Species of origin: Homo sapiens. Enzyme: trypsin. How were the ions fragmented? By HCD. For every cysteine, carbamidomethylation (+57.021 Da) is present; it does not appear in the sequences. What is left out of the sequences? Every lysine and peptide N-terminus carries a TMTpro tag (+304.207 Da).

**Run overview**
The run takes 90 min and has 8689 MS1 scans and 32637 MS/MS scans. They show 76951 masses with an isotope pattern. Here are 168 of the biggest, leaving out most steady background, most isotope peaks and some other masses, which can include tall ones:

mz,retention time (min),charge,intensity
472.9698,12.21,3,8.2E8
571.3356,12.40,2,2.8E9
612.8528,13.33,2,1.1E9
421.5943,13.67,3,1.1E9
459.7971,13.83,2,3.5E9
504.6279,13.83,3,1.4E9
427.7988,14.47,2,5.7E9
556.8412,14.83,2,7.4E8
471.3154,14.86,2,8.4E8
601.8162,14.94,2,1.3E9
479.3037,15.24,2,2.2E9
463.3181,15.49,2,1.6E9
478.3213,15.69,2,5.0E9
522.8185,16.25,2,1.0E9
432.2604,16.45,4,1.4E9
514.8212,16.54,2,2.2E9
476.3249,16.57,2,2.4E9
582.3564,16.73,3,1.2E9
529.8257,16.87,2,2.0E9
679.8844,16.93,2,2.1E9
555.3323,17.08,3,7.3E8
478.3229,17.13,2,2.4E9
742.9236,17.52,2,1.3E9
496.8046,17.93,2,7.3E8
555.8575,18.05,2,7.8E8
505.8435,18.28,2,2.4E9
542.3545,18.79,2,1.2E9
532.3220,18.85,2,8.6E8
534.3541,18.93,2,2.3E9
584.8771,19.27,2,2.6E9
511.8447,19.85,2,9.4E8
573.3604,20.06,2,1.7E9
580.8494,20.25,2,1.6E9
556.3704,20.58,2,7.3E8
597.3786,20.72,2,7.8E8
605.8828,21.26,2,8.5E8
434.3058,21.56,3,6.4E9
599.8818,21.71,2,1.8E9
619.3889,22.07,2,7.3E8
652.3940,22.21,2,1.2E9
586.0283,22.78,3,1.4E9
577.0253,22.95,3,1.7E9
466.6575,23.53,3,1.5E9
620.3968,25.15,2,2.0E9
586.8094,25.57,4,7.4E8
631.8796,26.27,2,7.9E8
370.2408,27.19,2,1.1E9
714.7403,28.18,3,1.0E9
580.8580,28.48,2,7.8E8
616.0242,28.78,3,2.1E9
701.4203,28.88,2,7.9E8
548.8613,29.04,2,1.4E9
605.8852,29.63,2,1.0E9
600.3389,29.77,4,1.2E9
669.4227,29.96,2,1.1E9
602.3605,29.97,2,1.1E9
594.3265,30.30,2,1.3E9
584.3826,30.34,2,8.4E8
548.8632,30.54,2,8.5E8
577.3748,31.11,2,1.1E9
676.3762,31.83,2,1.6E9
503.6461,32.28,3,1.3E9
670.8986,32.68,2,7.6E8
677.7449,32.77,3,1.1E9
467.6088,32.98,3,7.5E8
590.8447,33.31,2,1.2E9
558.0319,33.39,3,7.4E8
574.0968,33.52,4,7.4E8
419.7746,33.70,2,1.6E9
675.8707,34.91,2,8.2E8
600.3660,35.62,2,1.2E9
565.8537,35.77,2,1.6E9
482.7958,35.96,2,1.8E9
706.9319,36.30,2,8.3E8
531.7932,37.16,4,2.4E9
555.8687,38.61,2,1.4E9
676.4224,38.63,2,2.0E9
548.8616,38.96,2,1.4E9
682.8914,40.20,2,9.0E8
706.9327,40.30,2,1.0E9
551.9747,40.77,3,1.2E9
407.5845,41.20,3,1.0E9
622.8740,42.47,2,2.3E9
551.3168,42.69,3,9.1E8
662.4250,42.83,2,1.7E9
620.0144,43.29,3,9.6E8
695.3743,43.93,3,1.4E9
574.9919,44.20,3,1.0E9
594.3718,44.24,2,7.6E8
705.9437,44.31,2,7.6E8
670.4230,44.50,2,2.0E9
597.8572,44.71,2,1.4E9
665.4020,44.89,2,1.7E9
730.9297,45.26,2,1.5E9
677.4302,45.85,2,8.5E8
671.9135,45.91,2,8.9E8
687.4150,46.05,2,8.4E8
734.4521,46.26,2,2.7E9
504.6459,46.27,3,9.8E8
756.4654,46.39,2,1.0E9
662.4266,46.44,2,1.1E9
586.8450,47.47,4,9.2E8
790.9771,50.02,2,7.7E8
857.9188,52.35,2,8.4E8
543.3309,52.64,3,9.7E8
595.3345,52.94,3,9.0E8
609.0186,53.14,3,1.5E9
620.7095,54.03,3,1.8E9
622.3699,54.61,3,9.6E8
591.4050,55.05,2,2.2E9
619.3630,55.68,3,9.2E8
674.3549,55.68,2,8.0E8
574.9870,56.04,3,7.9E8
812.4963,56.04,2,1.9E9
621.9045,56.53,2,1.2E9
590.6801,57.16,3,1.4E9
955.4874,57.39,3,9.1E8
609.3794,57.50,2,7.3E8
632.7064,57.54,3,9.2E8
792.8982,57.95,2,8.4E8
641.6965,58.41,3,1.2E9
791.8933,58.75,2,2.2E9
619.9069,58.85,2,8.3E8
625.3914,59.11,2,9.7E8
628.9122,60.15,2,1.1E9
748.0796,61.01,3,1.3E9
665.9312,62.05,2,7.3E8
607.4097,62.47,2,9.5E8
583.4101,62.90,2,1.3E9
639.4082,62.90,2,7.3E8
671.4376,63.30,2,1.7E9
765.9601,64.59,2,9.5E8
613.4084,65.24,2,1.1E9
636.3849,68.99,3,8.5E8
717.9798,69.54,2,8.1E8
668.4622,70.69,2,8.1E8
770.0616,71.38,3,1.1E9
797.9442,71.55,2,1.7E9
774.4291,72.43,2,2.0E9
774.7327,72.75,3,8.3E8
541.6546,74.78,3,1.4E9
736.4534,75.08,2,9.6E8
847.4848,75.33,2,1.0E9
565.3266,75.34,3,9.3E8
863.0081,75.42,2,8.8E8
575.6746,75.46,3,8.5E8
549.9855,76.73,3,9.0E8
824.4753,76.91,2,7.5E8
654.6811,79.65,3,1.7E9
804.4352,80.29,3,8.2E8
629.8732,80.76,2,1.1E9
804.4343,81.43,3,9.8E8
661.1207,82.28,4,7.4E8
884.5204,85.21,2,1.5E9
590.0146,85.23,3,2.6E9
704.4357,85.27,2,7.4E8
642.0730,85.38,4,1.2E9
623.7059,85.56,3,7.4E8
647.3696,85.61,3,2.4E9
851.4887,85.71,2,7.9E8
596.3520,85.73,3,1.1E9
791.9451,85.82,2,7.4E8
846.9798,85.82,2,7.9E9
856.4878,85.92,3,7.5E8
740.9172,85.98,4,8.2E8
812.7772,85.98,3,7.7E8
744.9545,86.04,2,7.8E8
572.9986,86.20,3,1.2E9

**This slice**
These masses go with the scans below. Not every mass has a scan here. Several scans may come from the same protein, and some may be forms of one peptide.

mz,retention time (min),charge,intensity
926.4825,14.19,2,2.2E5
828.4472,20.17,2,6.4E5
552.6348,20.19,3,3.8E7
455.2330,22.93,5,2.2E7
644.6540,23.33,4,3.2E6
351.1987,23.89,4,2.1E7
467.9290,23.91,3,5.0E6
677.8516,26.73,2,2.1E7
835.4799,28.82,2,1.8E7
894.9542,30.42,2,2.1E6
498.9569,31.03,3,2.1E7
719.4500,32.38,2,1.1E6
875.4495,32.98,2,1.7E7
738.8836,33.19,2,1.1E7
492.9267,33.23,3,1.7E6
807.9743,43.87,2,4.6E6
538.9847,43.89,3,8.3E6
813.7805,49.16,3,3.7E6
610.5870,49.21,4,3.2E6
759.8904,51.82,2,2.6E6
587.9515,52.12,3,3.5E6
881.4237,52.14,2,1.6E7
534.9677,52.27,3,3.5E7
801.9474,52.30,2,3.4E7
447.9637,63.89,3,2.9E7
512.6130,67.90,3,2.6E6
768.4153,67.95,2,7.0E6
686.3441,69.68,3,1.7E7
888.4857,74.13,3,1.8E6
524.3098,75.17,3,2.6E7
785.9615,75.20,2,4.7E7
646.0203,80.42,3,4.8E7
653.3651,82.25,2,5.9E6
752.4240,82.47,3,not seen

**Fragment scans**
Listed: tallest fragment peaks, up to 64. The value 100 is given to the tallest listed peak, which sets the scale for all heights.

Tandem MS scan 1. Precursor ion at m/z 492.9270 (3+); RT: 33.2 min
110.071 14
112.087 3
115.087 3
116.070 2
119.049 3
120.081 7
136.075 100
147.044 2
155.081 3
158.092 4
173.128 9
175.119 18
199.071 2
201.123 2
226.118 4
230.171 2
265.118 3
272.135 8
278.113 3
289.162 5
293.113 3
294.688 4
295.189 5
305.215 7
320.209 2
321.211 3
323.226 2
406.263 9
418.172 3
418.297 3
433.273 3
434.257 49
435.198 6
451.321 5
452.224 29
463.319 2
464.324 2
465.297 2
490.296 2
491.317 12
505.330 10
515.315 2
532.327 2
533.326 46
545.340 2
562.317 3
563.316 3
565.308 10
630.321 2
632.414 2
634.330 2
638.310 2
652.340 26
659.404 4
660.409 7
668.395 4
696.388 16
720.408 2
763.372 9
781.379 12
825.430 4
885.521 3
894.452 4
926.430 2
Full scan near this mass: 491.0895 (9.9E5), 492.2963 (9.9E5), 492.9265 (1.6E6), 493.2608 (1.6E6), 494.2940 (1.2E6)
Peak labels:
112.087,imm(R-NH3)
136.075,imm(Y)
158.092,y1-NH3
173.128,int(SI-CO)
175.119,y1
201.123,int(SI)
265.118,int(YE-CO)
272.135,y2-NH3
278.113,int(YN)
289.162,y2
293.113,int(YE)
305.215,tag ion
406.263,a1
434.257,b1
435.198,y3-NH3
452.224,y3
505.330,a2
515.315,b2-H2O
533.326,b2
565.308,y4
634.330,y5-H2O
652.340,y5
668.395,a3
696.388,b3
763.372,y6-H2O
781.379,y6
825.430,b4
894.452,b5-H2O
926.430,y7-H2O
Possible identities:
1. EVYESIYNR [0.99]
From: Autophagy-related protein 2 homolog A (ATG2A, Q2TAZ0)

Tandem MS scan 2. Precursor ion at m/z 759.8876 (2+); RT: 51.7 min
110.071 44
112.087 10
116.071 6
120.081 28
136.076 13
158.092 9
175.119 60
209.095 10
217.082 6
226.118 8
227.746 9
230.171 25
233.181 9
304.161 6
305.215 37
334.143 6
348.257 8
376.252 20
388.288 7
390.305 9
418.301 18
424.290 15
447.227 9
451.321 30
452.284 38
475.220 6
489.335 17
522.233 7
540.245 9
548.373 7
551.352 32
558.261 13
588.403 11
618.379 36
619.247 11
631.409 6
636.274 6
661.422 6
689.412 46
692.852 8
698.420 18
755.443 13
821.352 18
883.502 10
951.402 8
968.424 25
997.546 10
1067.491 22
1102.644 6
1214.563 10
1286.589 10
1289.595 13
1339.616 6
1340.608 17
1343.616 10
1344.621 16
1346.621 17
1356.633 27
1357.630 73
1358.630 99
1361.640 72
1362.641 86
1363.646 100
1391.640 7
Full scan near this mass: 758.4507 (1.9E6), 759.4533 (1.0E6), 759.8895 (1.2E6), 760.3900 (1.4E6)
Peak labels:
112.087,imm(R-NH3)
120.081,imm(F)
158.092,y1-NH3
175.119,y1
304.161,y2
305.215,tag ion
424.290,a1
452.284,b1
522.233,y4
551.352,b2
619.247,y5-NH3
636.274,y5
698.420,b3
755.443,b4
821.352,y7
883.502,b5
951.402,y8-NH3
968.424,y8
997.546,b6
1067.491,y9
Possible identities:
1. FVFGQNMSER [0.99]
From: Ran-binding protein 3 (RANBP3, Q9H6Z4)

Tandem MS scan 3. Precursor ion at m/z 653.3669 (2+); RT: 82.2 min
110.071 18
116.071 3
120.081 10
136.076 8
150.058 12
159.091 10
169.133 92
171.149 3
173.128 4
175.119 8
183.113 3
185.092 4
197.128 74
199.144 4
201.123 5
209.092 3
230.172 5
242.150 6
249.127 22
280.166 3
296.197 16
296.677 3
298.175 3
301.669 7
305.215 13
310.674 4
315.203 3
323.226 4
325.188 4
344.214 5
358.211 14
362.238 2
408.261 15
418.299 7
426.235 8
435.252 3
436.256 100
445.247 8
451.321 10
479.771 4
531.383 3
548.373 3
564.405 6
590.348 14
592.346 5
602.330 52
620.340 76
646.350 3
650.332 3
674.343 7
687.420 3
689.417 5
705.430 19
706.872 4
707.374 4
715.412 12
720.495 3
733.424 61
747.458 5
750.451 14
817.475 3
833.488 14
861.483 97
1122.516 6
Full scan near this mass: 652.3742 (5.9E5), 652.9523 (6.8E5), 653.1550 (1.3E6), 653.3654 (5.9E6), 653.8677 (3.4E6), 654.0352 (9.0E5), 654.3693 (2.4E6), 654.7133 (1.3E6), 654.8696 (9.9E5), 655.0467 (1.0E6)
Peak labels:
150.058,y1
169.133,int(PV-CO)
171.149,int(VV-CO)
173.128,int(SL-CO)
183.113,int(SL-H2O)
185.092,int(PS)
197.128,int(PV)
199.144,int(VV)
201.123,int(SL)
242.150,int(LQ)
249.127,y2
280.166,int(PSL-H2O)
296.197,int(PVV)
298.175,int(PSL)
305.215,tag ion
325.188,int(QPV)
408.261,a1
426.235,int(PSLQ)
436.256,b1
445.247,y4
592.346,a3
602.330,b3-H2O
620.340,b3
705.430,a4
715.412,b4-H2O
733.424,b4
833.488,a5
861.483,b5
Possible identities:
1. MPSLQPVVM [0.99]
From: Negative elongation factor B (NELFB, Q8WX92)

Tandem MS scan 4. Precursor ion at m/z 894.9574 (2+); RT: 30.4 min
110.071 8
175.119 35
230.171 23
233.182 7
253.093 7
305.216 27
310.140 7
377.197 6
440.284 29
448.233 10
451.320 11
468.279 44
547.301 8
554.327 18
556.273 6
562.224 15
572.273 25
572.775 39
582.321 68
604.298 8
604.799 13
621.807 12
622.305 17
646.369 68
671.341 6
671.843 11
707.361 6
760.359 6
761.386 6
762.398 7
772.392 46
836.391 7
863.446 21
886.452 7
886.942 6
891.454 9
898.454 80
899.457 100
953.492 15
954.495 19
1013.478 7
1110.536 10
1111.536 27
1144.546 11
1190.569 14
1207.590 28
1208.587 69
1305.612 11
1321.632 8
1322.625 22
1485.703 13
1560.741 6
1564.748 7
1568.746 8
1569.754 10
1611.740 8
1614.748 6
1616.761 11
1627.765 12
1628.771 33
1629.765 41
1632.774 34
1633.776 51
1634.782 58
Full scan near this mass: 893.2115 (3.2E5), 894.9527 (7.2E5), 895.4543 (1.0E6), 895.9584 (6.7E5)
Peak labels:
110.071,imm(H)
175.119,y1
253.093,int(DH)
305.216,tag ion
310.140,int(PPD)
377.197,y3
440.284,a1
448.233,y4
468.279,b1
547.301,y5
554.327,a2
562.224,int(PPDHD)
572.273,b7 2+
582.321,b2
604.298,y11 2+
621.807,b8 2+
622.305,b8 2+ 13C
646.369,y6
671.341,b9 2+
891.454,b5
898.454,y8
1013.478,y9
1110.536,y10
1190.569,y11-NH3
1207.590,y11
1321.632,y12
Possible identities:
1. YNPPDHDVVAMAR [0.99]
From: Bromodomain-containing protein 2 (BRD2, P25440)

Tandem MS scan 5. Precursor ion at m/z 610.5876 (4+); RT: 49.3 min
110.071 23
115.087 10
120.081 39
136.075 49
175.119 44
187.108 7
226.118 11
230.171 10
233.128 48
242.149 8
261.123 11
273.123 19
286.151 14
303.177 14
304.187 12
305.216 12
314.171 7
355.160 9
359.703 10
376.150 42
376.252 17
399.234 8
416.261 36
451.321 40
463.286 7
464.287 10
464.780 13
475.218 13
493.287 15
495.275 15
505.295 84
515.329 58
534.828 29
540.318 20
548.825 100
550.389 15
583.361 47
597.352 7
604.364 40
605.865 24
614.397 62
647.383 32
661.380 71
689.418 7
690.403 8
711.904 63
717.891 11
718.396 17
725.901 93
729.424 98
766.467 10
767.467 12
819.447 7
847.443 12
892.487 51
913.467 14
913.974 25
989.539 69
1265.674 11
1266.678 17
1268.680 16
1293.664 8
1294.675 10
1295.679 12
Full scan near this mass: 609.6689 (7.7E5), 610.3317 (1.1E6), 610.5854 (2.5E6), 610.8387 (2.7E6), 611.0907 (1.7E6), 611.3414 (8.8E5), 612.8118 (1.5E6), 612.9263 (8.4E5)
Peak labels:
136.075,imm(Y)
175.119,y1
226.118,int(PQ)
233.128,int(PY-CO)
242.149,int(LQ)
261.123,int(PY)
286.151,y2-NH3
303.177,y2
305.216,tag ion
314.171,int(DVV)
355.160,int(PQE)
376.150,int(PYD)
376.252,b1
399.234,y3-NH3
416.261,y3
464.780,b6 2+
475.218,int(PYDV)
493.287,int(PARPA)
495.275,y8 2+
505.295,b2
515.329,y4
548.825,b8 2+
597.352,b9 2+
604.364,b3
614.397,y5
661.380,b10 2+
725.901,b11 2+
729.424,y6
847.443,b13-NH3 2+
892.487,y7
913.467,b14 2+
913.974,b14 2+ 13C
989.539,y8
Possible identities:
1. AEVPARPAPQEPYDVVLQR [0.99]
From: Membrane-associated guanylate kinase, WW and PDZ domain-containing protein 3 (MAGI3, Q5TCQ9)

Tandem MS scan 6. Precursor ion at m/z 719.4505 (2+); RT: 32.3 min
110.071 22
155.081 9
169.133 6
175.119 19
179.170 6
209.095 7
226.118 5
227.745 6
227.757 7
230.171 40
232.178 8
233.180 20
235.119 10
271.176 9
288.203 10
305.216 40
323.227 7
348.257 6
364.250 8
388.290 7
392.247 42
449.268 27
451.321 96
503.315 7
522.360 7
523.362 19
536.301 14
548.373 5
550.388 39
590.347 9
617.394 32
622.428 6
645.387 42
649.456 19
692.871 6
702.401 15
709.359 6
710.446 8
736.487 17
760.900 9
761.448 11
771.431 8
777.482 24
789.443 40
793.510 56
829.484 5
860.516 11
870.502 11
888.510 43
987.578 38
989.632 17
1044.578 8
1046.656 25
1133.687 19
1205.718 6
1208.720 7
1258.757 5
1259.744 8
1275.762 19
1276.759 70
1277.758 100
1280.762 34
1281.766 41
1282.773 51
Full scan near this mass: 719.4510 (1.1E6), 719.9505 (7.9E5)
Peak labels:
155.081,int(GP)
305.216,tag ion
364.250,a1
392.247,b1
449.268,b2
451.321,y1
550.388,y2
617.394,a4
645.387,b4
649.456,y3
710.446,parent-H2O 2+
736.487,y4
761.448,a6
771.431,b6-H2O
789.443,b6
793.510,y5
860.516,a7
870.502,b7-H2O
888.510,b7
987.578,b8
989.632,y7
1046.656,y8
Possible identities:
1. SGPVGSVVK [0.99]
From: Erbin (ERBIN, Q96RT1)

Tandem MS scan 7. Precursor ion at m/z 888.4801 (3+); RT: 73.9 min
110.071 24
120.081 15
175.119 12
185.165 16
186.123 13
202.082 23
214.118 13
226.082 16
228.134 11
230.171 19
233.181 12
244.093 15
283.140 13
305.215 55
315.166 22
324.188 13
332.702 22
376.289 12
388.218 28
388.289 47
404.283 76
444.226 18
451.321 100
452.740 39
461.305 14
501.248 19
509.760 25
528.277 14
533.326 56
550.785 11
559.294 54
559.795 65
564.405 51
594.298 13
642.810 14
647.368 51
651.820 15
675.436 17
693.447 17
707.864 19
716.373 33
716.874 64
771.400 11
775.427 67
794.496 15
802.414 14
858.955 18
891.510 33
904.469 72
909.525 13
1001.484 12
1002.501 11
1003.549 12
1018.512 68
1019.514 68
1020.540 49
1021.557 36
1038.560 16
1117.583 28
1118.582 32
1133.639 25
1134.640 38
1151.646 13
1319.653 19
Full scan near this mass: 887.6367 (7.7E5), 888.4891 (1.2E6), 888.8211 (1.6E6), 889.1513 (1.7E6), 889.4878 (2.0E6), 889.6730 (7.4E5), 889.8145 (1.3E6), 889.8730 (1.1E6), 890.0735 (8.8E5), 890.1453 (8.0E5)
Peak labels: none
Possible identities: no reliable match

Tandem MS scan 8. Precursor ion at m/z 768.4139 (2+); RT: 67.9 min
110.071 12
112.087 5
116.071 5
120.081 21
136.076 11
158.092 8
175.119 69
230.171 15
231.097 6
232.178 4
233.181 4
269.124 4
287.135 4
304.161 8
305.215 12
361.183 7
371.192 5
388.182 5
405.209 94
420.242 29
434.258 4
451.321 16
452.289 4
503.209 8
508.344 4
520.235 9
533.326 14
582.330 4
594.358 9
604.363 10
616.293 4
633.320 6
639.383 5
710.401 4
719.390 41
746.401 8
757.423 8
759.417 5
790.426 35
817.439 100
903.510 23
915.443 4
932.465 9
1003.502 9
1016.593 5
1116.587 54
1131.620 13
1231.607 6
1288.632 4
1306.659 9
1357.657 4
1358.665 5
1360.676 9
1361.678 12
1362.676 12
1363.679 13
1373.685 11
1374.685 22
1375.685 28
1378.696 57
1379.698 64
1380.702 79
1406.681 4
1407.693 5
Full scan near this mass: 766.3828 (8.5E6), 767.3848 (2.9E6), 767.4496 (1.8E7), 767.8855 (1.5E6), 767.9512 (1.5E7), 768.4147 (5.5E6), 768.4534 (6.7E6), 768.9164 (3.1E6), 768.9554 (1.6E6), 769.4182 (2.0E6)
Peak labels:
112.087,imm(R-NH3)
158.092,y1-NH3
175.119,y1
231.097,int(TE)
287.135,y2-NH3
304.161,y2
305.215,tag ion
371.192,int(LADA)
388.182,y3-NH3
405.209,y3
420.242,b1
503.209,y4-NH3
520.235,y4
533.326,b2
604.363,b3
616.293,y5-NH3
633.320,y5
719.390,b4
746.401,y6
759.417,parent-H2O 2+
790.426,b5
817.439,y7
903.510,b6
915.443,y8-NH3
932.465,y8
1003.502,y9
1016.593,b7
1116.587,y10
1131.620,b8
Possible identities:
1. DLADALLDTER [0.99]
From: Autophagy-related protein 2 homolog A (ATG2A, Q2TAZ0)

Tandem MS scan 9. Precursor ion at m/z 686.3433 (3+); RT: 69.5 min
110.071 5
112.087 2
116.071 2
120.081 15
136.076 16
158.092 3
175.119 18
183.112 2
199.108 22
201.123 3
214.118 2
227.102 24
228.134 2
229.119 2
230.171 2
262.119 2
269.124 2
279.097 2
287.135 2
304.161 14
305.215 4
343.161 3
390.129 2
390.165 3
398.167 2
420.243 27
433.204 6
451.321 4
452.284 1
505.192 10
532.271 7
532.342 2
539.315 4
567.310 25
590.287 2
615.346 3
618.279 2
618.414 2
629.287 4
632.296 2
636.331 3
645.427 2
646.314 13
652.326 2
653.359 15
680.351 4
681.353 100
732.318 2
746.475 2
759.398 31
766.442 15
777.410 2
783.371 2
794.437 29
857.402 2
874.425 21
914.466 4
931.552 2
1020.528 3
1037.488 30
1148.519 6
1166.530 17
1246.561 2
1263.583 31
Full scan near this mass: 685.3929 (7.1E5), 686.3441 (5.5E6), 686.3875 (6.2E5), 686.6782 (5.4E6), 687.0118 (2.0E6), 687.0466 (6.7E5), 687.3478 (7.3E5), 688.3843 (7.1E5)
Peak labels:
112.087,imm(R-NH3)
120.081,imm(F)
136.076,imm(Y)
158.092,y1-NH3
175.119,y1
199.108,int(PE-CO)
201.123,int(DL-CO)
214.118,int(NV)
227.102,int(PE)
228.134,int(NL)
229.119,int(DL)
262.119,int(FN)
279.097,int(YD)
287.135,y2-NH3
304.161,y2
305.215,tag ion
343.161,int(DLN)
390.165,int(PEY)
420.243,b1
433.204,y3
505.192,int(PEYD)
532.271,y4
539.315,a2
567.310,b2
618.279,int(PEYDL)
629.287,y5-NH3
632.296,y10 2+
646.314,y5
653.359,a3
681.353,b3
732.318,int(PEYDLN)
759.398,y6
766.442,a4
777.410,b4-NH3
794.437,b4
857.402,y7-NH3
874.425,y7
1020.528,b6
1037.488,y8
1148.519,y9-H2O
1166.530,y9
1246.561,y10-NH3
1263.583,y10
Possible identities:
1. DFNLPEYDLNVEER [0.99]
From: Erbin (ERBIN, Q96RT1)

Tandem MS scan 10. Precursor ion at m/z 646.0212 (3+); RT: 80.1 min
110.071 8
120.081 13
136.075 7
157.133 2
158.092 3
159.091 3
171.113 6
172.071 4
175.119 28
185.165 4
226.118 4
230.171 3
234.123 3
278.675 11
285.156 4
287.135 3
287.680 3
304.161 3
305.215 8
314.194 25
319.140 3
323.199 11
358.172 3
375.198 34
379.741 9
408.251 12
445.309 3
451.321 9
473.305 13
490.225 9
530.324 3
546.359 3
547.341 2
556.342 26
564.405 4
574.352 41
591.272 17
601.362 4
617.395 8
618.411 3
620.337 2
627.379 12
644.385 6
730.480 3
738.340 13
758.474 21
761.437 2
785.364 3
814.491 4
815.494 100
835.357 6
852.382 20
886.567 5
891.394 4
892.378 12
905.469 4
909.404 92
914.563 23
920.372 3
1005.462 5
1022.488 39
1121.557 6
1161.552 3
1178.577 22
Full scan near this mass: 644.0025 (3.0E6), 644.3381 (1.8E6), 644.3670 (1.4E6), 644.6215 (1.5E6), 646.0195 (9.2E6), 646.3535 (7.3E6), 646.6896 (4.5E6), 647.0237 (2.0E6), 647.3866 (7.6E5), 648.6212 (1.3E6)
Peak labels:
120.081,imm(F)
158.092,y1-NH3
171.113,int(IG)
172.071,int(GN)
175.119,y1
285.156,int(IGN)
287.135,y2-NH3
304.161,y2
305.215,tag ion
319.140,int(GNF)
358.172,y3-NH3
375.198,y3
445.309,a2
473.305,b2
490.225,y4
546.359,a3
556.342,b3-H2O
574.352,b3
591.272,y5
627.379,b4-H2O
730.480,a5
738.340,y6
758.474,b5
815.494,b6
835.357,y7-NH3
852.382,y7
886.567,a7
891.394,y8-H2O
892.378,y8-NH3
909.404,y8
914.563,b7
1005.462,y9-NH3
1022.488,y9
1121.557,y10
1161.552,y11-NH3
1178.577,y11
Possible identities:
1. PATAIGVIGNFTDAER [0.99]
From: Kinesin-1 heavy chain (KIF5B, P33176)

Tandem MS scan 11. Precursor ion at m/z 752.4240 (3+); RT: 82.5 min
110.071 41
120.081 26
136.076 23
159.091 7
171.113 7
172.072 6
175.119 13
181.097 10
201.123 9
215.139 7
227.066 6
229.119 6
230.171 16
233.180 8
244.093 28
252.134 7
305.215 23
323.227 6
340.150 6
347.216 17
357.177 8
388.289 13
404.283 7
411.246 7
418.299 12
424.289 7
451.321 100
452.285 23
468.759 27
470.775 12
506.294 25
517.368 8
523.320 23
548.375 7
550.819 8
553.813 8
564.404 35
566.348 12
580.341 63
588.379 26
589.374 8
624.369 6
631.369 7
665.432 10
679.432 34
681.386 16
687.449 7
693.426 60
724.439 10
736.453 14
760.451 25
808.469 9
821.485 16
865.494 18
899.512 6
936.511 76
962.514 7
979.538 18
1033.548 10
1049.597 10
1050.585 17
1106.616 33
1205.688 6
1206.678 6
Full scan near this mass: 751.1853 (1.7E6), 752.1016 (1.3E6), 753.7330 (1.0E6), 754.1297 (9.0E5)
Peak labels:
120.081,imm(F)
171.113,int(GL)
172.072,int(NG)
201.123,int(DL-CO)
229.119,int(DL)
244.093,int(QD)
305.215,tag ion
357.177,int(LQD)
424.289,a1
451.321,y1
452.285,b1
523.320,b2
564.404,y2
580.341,b3
665.432,a4
679.432,y3
693.426,b4
808.469,y4
821.485,b5
865.494,y5
936.511,b6
962.514,y6-NH3
979.538,y6
1033.548,y7-NH3
1049.597,b7
1050.585,y7
1106.616,b8
1205.688,b9
Possible identities:
1. FAGLQDLGVANGEDLK [0.99]
From: Negative elongation factor B (NELFB, Q8WX92)

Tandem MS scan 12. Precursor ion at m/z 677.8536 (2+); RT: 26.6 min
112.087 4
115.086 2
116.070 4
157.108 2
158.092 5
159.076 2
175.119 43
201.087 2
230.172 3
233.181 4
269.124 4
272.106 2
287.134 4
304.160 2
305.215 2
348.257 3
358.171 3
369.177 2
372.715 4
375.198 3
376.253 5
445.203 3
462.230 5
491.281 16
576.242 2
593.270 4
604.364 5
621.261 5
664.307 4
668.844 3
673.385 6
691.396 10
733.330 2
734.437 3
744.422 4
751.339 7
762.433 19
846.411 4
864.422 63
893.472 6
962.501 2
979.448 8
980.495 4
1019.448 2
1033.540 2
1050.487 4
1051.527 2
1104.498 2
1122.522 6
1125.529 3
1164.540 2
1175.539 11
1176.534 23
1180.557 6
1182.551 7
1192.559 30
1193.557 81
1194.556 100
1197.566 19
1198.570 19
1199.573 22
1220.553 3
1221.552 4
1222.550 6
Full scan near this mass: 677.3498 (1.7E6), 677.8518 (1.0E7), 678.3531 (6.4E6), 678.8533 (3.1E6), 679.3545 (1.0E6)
Peak labels:
112.087,imm(R-NH3)
157.108,y1-H2O
158.092,y1-NH3
175.119,y1
287.134,y2-NH3
304.160,y2
305.215,tag ion
348.257,a1
358.171,y3-NH3
375.198,y3
376.253,b1
445.203,y4-NH3
462.230,y4
491.281,b2
576.242,y5-NH3
593.270,y5
604.364,b3
664.307,y6
668.844,parent-H2O 2+
673.385,b4-H2O
691.396,b4
733.330,y7-H2O
734.437,a5
744.422,b5-H2O
751.339,y7
762.433,b5
846.411,y8-H2O
864.422,y8
893.472,b6
962.501,b7-H2O
979.448,y9
980.495,b7
Possible identities:
1. ADLSAMSAER [0.99]
From: Serpin B9 (SERPINB9, P50453)

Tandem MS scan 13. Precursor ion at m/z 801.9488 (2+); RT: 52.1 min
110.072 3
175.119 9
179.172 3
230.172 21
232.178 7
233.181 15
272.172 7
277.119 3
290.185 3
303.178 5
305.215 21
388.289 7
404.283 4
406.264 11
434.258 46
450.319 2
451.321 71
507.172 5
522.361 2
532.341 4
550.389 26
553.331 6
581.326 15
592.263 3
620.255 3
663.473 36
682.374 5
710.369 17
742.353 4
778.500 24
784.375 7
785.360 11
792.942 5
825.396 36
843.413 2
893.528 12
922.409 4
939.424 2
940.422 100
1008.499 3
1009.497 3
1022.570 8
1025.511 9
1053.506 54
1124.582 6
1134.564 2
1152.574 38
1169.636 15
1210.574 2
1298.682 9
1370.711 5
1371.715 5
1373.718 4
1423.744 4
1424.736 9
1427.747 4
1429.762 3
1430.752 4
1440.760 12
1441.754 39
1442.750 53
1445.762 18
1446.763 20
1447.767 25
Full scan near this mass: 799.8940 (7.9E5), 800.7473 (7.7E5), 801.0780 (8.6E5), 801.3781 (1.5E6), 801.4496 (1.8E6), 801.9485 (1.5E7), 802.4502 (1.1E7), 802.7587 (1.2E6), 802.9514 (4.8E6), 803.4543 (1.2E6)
Peak labels:
277.119,int(FE)
305.215,tag ion
406.264,a1
434.258,b1
451.321,y1
507.172,int(FEDD)
550.389,y2
553.331,a2
581.326,b2
663.473,y3
682.374,a3
710.369,b3
778.500,y4
792.942,parent-H2O 2+
825.396,b4
893.528,y5
922.409,b5-H2O
940.422,b5
1022.570,y6
1025.511,a6
1053.506,b6
1124.582,a7
1134.564,b7-H2O
1152.574,b7
1169.636,y7
Possible identities:
1. EFEDDLVK [0.99]
From: mRNA cap guanine-N(7) methyltransferase (RNMT, O43148)

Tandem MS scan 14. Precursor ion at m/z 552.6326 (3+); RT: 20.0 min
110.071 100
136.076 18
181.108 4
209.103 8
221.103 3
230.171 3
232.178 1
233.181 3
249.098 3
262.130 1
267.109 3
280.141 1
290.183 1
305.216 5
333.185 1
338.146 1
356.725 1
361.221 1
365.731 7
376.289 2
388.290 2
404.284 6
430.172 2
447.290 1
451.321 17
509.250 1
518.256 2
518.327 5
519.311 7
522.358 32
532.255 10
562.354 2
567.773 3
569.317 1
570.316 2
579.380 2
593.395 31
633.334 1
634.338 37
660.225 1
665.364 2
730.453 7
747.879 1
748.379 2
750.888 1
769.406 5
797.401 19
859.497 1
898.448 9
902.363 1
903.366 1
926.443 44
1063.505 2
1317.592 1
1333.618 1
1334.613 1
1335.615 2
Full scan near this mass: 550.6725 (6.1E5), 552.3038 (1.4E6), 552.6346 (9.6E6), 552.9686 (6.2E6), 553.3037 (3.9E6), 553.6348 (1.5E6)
Peak labels:
110.071,imm(H)
136.076,imm(Y)
181.108,int(HA-CO)
209.103,int(HA)
249.098,int(EH-H2O)
267.109,int(EH)
280.141,int(HAA)
305.216,tag ion
338.146,int(EHA)
365.731,y4 2+
376.289,a1
404.284,b1
430.172,int(YEH)
451.321,y1
519.311,b2
522.358,y2
532.255,b6 2+
567.773,b7 2+
593.395,y3
634.338,b3
730.453,y4
769.406,a4
797.401,b4
859.497,y5
898.448,a5
926.443,b5
1063.505,b6
Possible identities:
1. VDDYEHAAK [0.99]
From: mRNA cap guanine-N(7) methyltransferase (RNMT, O43148)

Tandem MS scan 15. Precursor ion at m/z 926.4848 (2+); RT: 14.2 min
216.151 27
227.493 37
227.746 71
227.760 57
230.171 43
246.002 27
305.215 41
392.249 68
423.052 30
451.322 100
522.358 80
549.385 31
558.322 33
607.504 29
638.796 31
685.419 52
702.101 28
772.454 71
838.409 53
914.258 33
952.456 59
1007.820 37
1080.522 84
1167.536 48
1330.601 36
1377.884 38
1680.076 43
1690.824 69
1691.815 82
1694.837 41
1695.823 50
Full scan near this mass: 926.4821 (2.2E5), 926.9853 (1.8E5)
Peak labels:
305.215,tag ion
392.249,b1
451.322,y1
522.358,y2
685.419,y3
772.454,y4
838.409,b5
952.456,b6
1080.522,b7
1167.536,b8
1330.601,b9
Possible identities:
1. SESTENQSYAK [0.99]
From: Erbin (ERBIN, Q96RT1)

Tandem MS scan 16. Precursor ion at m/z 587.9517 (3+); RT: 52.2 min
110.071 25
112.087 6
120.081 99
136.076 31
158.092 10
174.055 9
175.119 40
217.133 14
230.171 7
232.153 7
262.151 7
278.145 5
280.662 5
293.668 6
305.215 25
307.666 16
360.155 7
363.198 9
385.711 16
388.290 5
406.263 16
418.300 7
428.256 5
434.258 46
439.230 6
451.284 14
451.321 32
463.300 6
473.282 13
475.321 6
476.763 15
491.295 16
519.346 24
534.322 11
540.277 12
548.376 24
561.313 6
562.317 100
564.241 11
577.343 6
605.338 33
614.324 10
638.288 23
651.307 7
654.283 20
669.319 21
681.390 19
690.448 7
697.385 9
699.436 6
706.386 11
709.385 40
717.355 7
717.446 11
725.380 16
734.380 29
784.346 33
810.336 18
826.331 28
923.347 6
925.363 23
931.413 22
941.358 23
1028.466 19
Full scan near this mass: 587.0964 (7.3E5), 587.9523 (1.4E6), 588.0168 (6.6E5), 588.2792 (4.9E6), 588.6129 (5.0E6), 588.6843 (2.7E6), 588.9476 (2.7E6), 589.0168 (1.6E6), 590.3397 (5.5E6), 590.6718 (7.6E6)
Peak labels:
112.087,imm(R-NH3)
120.081,imm(F)
136.076,imm(Y)
158.092,y1-NH3
175.119,y1
305.215,tag ion
360.155,int(PFD)
439.230,y3
463.300,a1
491.295,b1
540.277,y4
577.343,a2
605.338,b2
651.307,y5-H2O
669.319,y5
706.386,a3
717.355,b3-NH3
734.380,b3
784.346,y6
931.413,y7
1028.466,y8
Possible identities:
1. WNEPFDETYTR [0.99]
From: Serpin B9 (SERPINB9, P50453)

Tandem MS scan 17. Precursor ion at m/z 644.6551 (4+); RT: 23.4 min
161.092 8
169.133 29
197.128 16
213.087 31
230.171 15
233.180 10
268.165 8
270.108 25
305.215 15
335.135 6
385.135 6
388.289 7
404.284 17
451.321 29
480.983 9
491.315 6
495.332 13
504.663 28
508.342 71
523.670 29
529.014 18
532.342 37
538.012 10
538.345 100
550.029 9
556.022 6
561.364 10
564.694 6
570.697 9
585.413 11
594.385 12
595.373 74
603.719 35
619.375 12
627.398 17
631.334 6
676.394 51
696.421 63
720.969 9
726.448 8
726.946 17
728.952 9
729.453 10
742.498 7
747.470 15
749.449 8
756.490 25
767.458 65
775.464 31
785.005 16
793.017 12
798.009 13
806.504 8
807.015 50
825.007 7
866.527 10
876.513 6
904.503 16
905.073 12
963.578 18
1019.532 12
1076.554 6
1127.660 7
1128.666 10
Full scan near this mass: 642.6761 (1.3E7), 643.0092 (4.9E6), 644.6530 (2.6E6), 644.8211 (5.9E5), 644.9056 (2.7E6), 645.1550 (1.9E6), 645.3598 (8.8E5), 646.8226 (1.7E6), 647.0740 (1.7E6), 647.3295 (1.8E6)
Peak labels:
169.133,int(PV-CO)
197.128,int(PV)
268.165,int(PVA)
305.215,tag ion
451.321,y1
480.983,b5 3+
491.315,y2-NH3
504.663,b6 3+
508.342,y2
538.345,b7 3+
570.697,b8 3+
585.413,b2 2+
595.373,y3
603.719,b9 3+
627.398,b10 3+
696.421,y4
720.969,b5 2+
749.449,y5-H2O
756.490,b6 2+
767.458,y5
798.009,b7-H2O 2+
807.015,b7 2+
866.527,y6
905.073,b9 2+
963.578,y7
Possible identities:
1. KKPSSATPVATSGK [0.99]
From: RNA exonuclease 1 homolog (REXO1, Q8N1G1)

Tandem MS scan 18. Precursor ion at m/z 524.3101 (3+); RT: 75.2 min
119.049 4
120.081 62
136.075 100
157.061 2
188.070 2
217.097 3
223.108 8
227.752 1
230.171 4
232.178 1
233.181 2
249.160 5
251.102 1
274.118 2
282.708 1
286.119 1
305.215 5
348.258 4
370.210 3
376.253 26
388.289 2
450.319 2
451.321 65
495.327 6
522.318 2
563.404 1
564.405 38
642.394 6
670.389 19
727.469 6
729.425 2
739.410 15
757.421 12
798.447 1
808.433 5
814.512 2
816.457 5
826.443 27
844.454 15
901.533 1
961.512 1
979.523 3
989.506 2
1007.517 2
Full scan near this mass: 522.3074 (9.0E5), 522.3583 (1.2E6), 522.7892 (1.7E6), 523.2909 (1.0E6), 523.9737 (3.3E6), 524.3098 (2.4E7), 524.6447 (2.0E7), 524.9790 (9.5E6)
Peak labels:
120.081,imm(F)
136.075,imm(Y)
223.108,int(SY-CO)
251.102,int(SY)
282.708,y2 2+
305.215,tag ion
348.258,a1
376.253,b1
451.321,y1
495.327,a2
564.405,y2
642.394,a3
670.389,b3
727.469,y3
729.425,a4
739.410,b4-H2O
757.421,b4
816.457,a5
826.443,b5-H2O
844.454,b5
901.533,y5
979.523,a6
989.506,b6-H2O
1007.517,b6
Possible identities:
1. AFFSSYLK [0.99]
From: Sulfhydryl oxidase 2 (QSOX2, Q6ZRP7)

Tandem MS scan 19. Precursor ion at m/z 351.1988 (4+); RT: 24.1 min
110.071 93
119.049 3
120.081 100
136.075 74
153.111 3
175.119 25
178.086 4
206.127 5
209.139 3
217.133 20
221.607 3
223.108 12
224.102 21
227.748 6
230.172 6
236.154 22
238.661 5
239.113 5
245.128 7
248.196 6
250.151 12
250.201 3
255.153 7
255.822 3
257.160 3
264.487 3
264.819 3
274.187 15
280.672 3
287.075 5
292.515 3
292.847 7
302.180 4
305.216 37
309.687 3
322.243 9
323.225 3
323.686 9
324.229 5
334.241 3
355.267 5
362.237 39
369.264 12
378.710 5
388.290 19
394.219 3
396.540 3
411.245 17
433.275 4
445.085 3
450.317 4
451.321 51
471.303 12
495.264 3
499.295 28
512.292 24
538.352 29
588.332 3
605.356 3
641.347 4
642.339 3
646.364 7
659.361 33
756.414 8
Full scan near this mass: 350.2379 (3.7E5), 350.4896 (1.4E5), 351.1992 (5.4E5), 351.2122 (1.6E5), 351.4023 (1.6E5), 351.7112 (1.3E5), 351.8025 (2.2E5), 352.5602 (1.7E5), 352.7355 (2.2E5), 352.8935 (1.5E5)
Peak labels:
110.071,imm(H)
120.081,imm(F)
175.119,y1
206.127,y3 2+
217.133,int(FP-CO)
239.113,int(TH)
245.128,int(FP)
250.151,b2 2+
257.160,y2-NH3
274.187,y2
305.216,tag ion
323.686,b3 2+
334.241,a1
362.237,b1
378.710,y6 2+
394.219,y3-NH3
411.245,y3
471.303,a2
495.264,y4-NH3
499.295,b2
512.292,y4
641.347,y5-H2O
642.339,y5-NH3
646.364,b3
659.361,y5
756.414,y6
Possible identities:
1. GHFPFTHVR [0.99]
From: Adapter molecule crk (CRK, P46108)

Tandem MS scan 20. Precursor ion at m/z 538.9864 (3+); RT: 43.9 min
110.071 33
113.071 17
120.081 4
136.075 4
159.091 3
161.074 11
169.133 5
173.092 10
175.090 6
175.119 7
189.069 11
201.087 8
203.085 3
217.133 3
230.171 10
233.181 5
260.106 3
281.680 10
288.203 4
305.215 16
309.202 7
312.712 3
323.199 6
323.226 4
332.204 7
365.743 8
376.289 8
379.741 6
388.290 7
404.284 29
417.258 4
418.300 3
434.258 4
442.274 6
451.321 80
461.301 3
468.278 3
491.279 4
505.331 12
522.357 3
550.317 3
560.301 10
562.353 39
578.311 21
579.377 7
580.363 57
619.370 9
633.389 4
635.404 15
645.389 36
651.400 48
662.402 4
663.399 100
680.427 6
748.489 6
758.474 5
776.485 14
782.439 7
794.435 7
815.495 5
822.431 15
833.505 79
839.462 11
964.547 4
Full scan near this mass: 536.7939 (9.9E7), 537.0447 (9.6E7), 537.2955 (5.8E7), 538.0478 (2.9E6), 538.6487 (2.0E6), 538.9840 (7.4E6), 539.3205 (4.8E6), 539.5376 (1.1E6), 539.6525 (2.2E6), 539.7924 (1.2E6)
Peak labels:
161.074,int(GM-CO)
173.092,int(AE-CO)
175.090,int(MA-CO)
189.069,int(GM)
201.087,int(AE)
203.085,int(MA)
260.106,int(GMA)
281.680,y2-H2O 2+
305.215,tag ion
376.289,a1
404.284,b1
451.321,y1
505.331,b2
562.353,b3
580.363,y2
633.389,y3-H2O
635.404,a4
645.389,b4-H2O
651.400,y3
663.399,b4
748.489,a5
758.474,b5-H2O
776.485,b5
782.439,y4
815.495,b6-H2O
822.431,y5-NH3
833.505,b6
839.462,y5
964.547,b7
Possible identities:
1. VTGTIGMAEK [0.99]
From: Membrane-associated guanylate kinase, WW and PDZ domain-containing protein 3 (MAGI3, Q5TCQ9)

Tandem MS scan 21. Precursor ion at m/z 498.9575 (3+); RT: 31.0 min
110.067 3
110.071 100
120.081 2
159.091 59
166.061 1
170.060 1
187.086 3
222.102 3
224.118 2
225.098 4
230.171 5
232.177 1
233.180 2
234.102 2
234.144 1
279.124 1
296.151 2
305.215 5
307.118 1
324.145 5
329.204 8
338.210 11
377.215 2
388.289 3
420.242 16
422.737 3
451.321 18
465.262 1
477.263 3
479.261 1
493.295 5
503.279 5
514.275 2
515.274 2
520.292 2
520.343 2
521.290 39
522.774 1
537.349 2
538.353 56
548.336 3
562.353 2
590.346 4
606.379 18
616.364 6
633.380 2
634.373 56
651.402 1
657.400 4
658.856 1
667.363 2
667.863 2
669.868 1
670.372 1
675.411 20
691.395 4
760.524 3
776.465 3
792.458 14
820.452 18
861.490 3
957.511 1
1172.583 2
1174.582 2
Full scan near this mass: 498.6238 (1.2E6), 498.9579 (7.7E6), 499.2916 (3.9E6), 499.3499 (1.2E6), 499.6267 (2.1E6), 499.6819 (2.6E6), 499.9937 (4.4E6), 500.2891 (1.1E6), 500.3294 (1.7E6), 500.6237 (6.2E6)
Peak labels:
110.071,imm(H)
159.091,imm(W)
225.098,int(HS)
296.151,int(WH-CO)
305.215,tag ion
324.145,int(WH)
329.204,y3-H2O 2+
338.210,y3 2+
420.242,b1
422.737,y4-NH3 2+
451.321,y1
479.261,b5 2+
493.295,a2
503.279,b2-H2O
520.343,y2-H2O
521.290,b2
522.774,b6 2+
538.353,y2
606.379,a3
616.364,b3-H2O
634.373,b3
657.400,y3-H2O
675.411,y3
792.458,a4
820.452,b4
861.490,y4
957.511,b5
Possible identities:
1. DTLWHSK [0.99]
From: Erbin (ERBIN, Q96RT1)

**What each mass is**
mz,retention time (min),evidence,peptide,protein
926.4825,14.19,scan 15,SESTENQSYAK,ERBIN
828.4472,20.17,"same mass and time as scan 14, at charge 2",VDDYEHAAK,RNMT
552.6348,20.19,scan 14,VDDYEHAAK,RNMT
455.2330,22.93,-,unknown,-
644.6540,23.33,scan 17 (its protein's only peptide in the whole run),KKPSSATPVATSGK,REXO1 (rests on one peptide)
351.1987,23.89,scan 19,GHFPFTHVR,CRK
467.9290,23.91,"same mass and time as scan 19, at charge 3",GHFPFTHVR,CRK
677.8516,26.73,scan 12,ADLSAMSAER,SERPINB9
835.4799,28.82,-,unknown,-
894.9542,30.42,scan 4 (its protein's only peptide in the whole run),YNPPDHDVVAMAR,BRD2 (rests on one peptide)
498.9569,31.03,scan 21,DTLWHSK,ERBIN
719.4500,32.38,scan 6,SGPVGSVVK,ERBIN
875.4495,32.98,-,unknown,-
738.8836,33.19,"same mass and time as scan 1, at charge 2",EVYESIYNR,ATG2A
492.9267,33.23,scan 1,EVYESIYNR,ATG2A
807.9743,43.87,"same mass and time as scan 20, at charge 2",VTGTIGMAEK,MAGI3
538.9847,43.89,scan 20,VTGTIGMAEK,MAGI3
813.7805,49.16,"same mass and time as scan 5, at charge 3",AEVPARPAPQEPYDVVLQR,MAGI3
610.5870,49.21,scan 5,AEVPARPAPQEPYDVVLQR,MAGI3
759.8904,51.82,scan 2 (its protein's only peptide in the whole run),FVFGQNMSER,RANBP3 (rests on one peptide)
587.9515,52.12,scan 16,WNEPFDETYTR,SERPINB9
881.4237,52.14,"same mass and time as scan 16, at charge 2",WNEPFDETYTR,SERPINB9
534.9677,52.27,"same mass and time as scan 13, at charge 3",EFEDDLVK,RNMT
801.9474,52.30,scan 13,EFEDDLVK,RNMT
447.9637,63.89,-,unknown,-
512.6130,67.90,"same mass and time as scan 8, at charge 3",DLADALLDTER,ATG2A
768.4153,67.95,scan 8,DLADALLDTER,ATG2A
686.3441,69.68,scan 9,DFNLPEYDLNVEER,ERBIN
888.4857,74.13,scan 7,unknown,-
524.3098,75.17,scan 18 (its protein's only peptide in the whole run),AFFSSYLK,QSOX2 (rests on one peptide)
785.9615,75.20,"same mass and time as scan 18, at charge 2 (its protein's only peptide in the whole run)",AFFSSYLK,QSOX2 (rests on one peptide)
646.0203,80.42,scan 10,PATAIGVIGNFTDAER,KIF5B
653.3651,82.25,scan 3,MPSLQPVVM,NELFB
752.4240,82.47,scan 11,FAGLQDLGVANGEDLK,NELFB

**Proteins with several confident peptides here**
- Scans 1 and 8: 2 peptides of Autophagy-related protein 2 homolog A (ATG2A, Q2TAZ0). These scans cover residues 828-836 and 1282-1292 of its 1938 residues.
- Scans 3 and 11: 2 peptides of Negative elongation factor B (NELFB, Q8WX92). These scans cover residues 2-17 and 106-114 of its 580 residues.
- Scans 5 and 20: 2 peptides of Membrane-associated guanylate kinase, WW and PDZ domain-containing protein 3 (MAGI3, Q5TCQ9). These scans cover residues 838-856 and 1470-1479 of its 1481 residues.
- Scans 6, 9, 15 and 21: 4 peptides of Erbin (ERBIN, Q96RT1). These scans cover residues 727-740, 861-869, 989-995 and 1013-1023 of its 1412 residues.
- Scans 12 and 16: 2 peptides of Serpin B9 (SERPINB9, P50453). These scans cover residues 171-181 and 298-307 of its 376 residues.
- Scans 13 and 14: 2 peptides of mRNA cap guanine-N(7) methyltransferase (RNMT, O43148). These scans cover residues 61-68 and 434-442 of its 476 residues.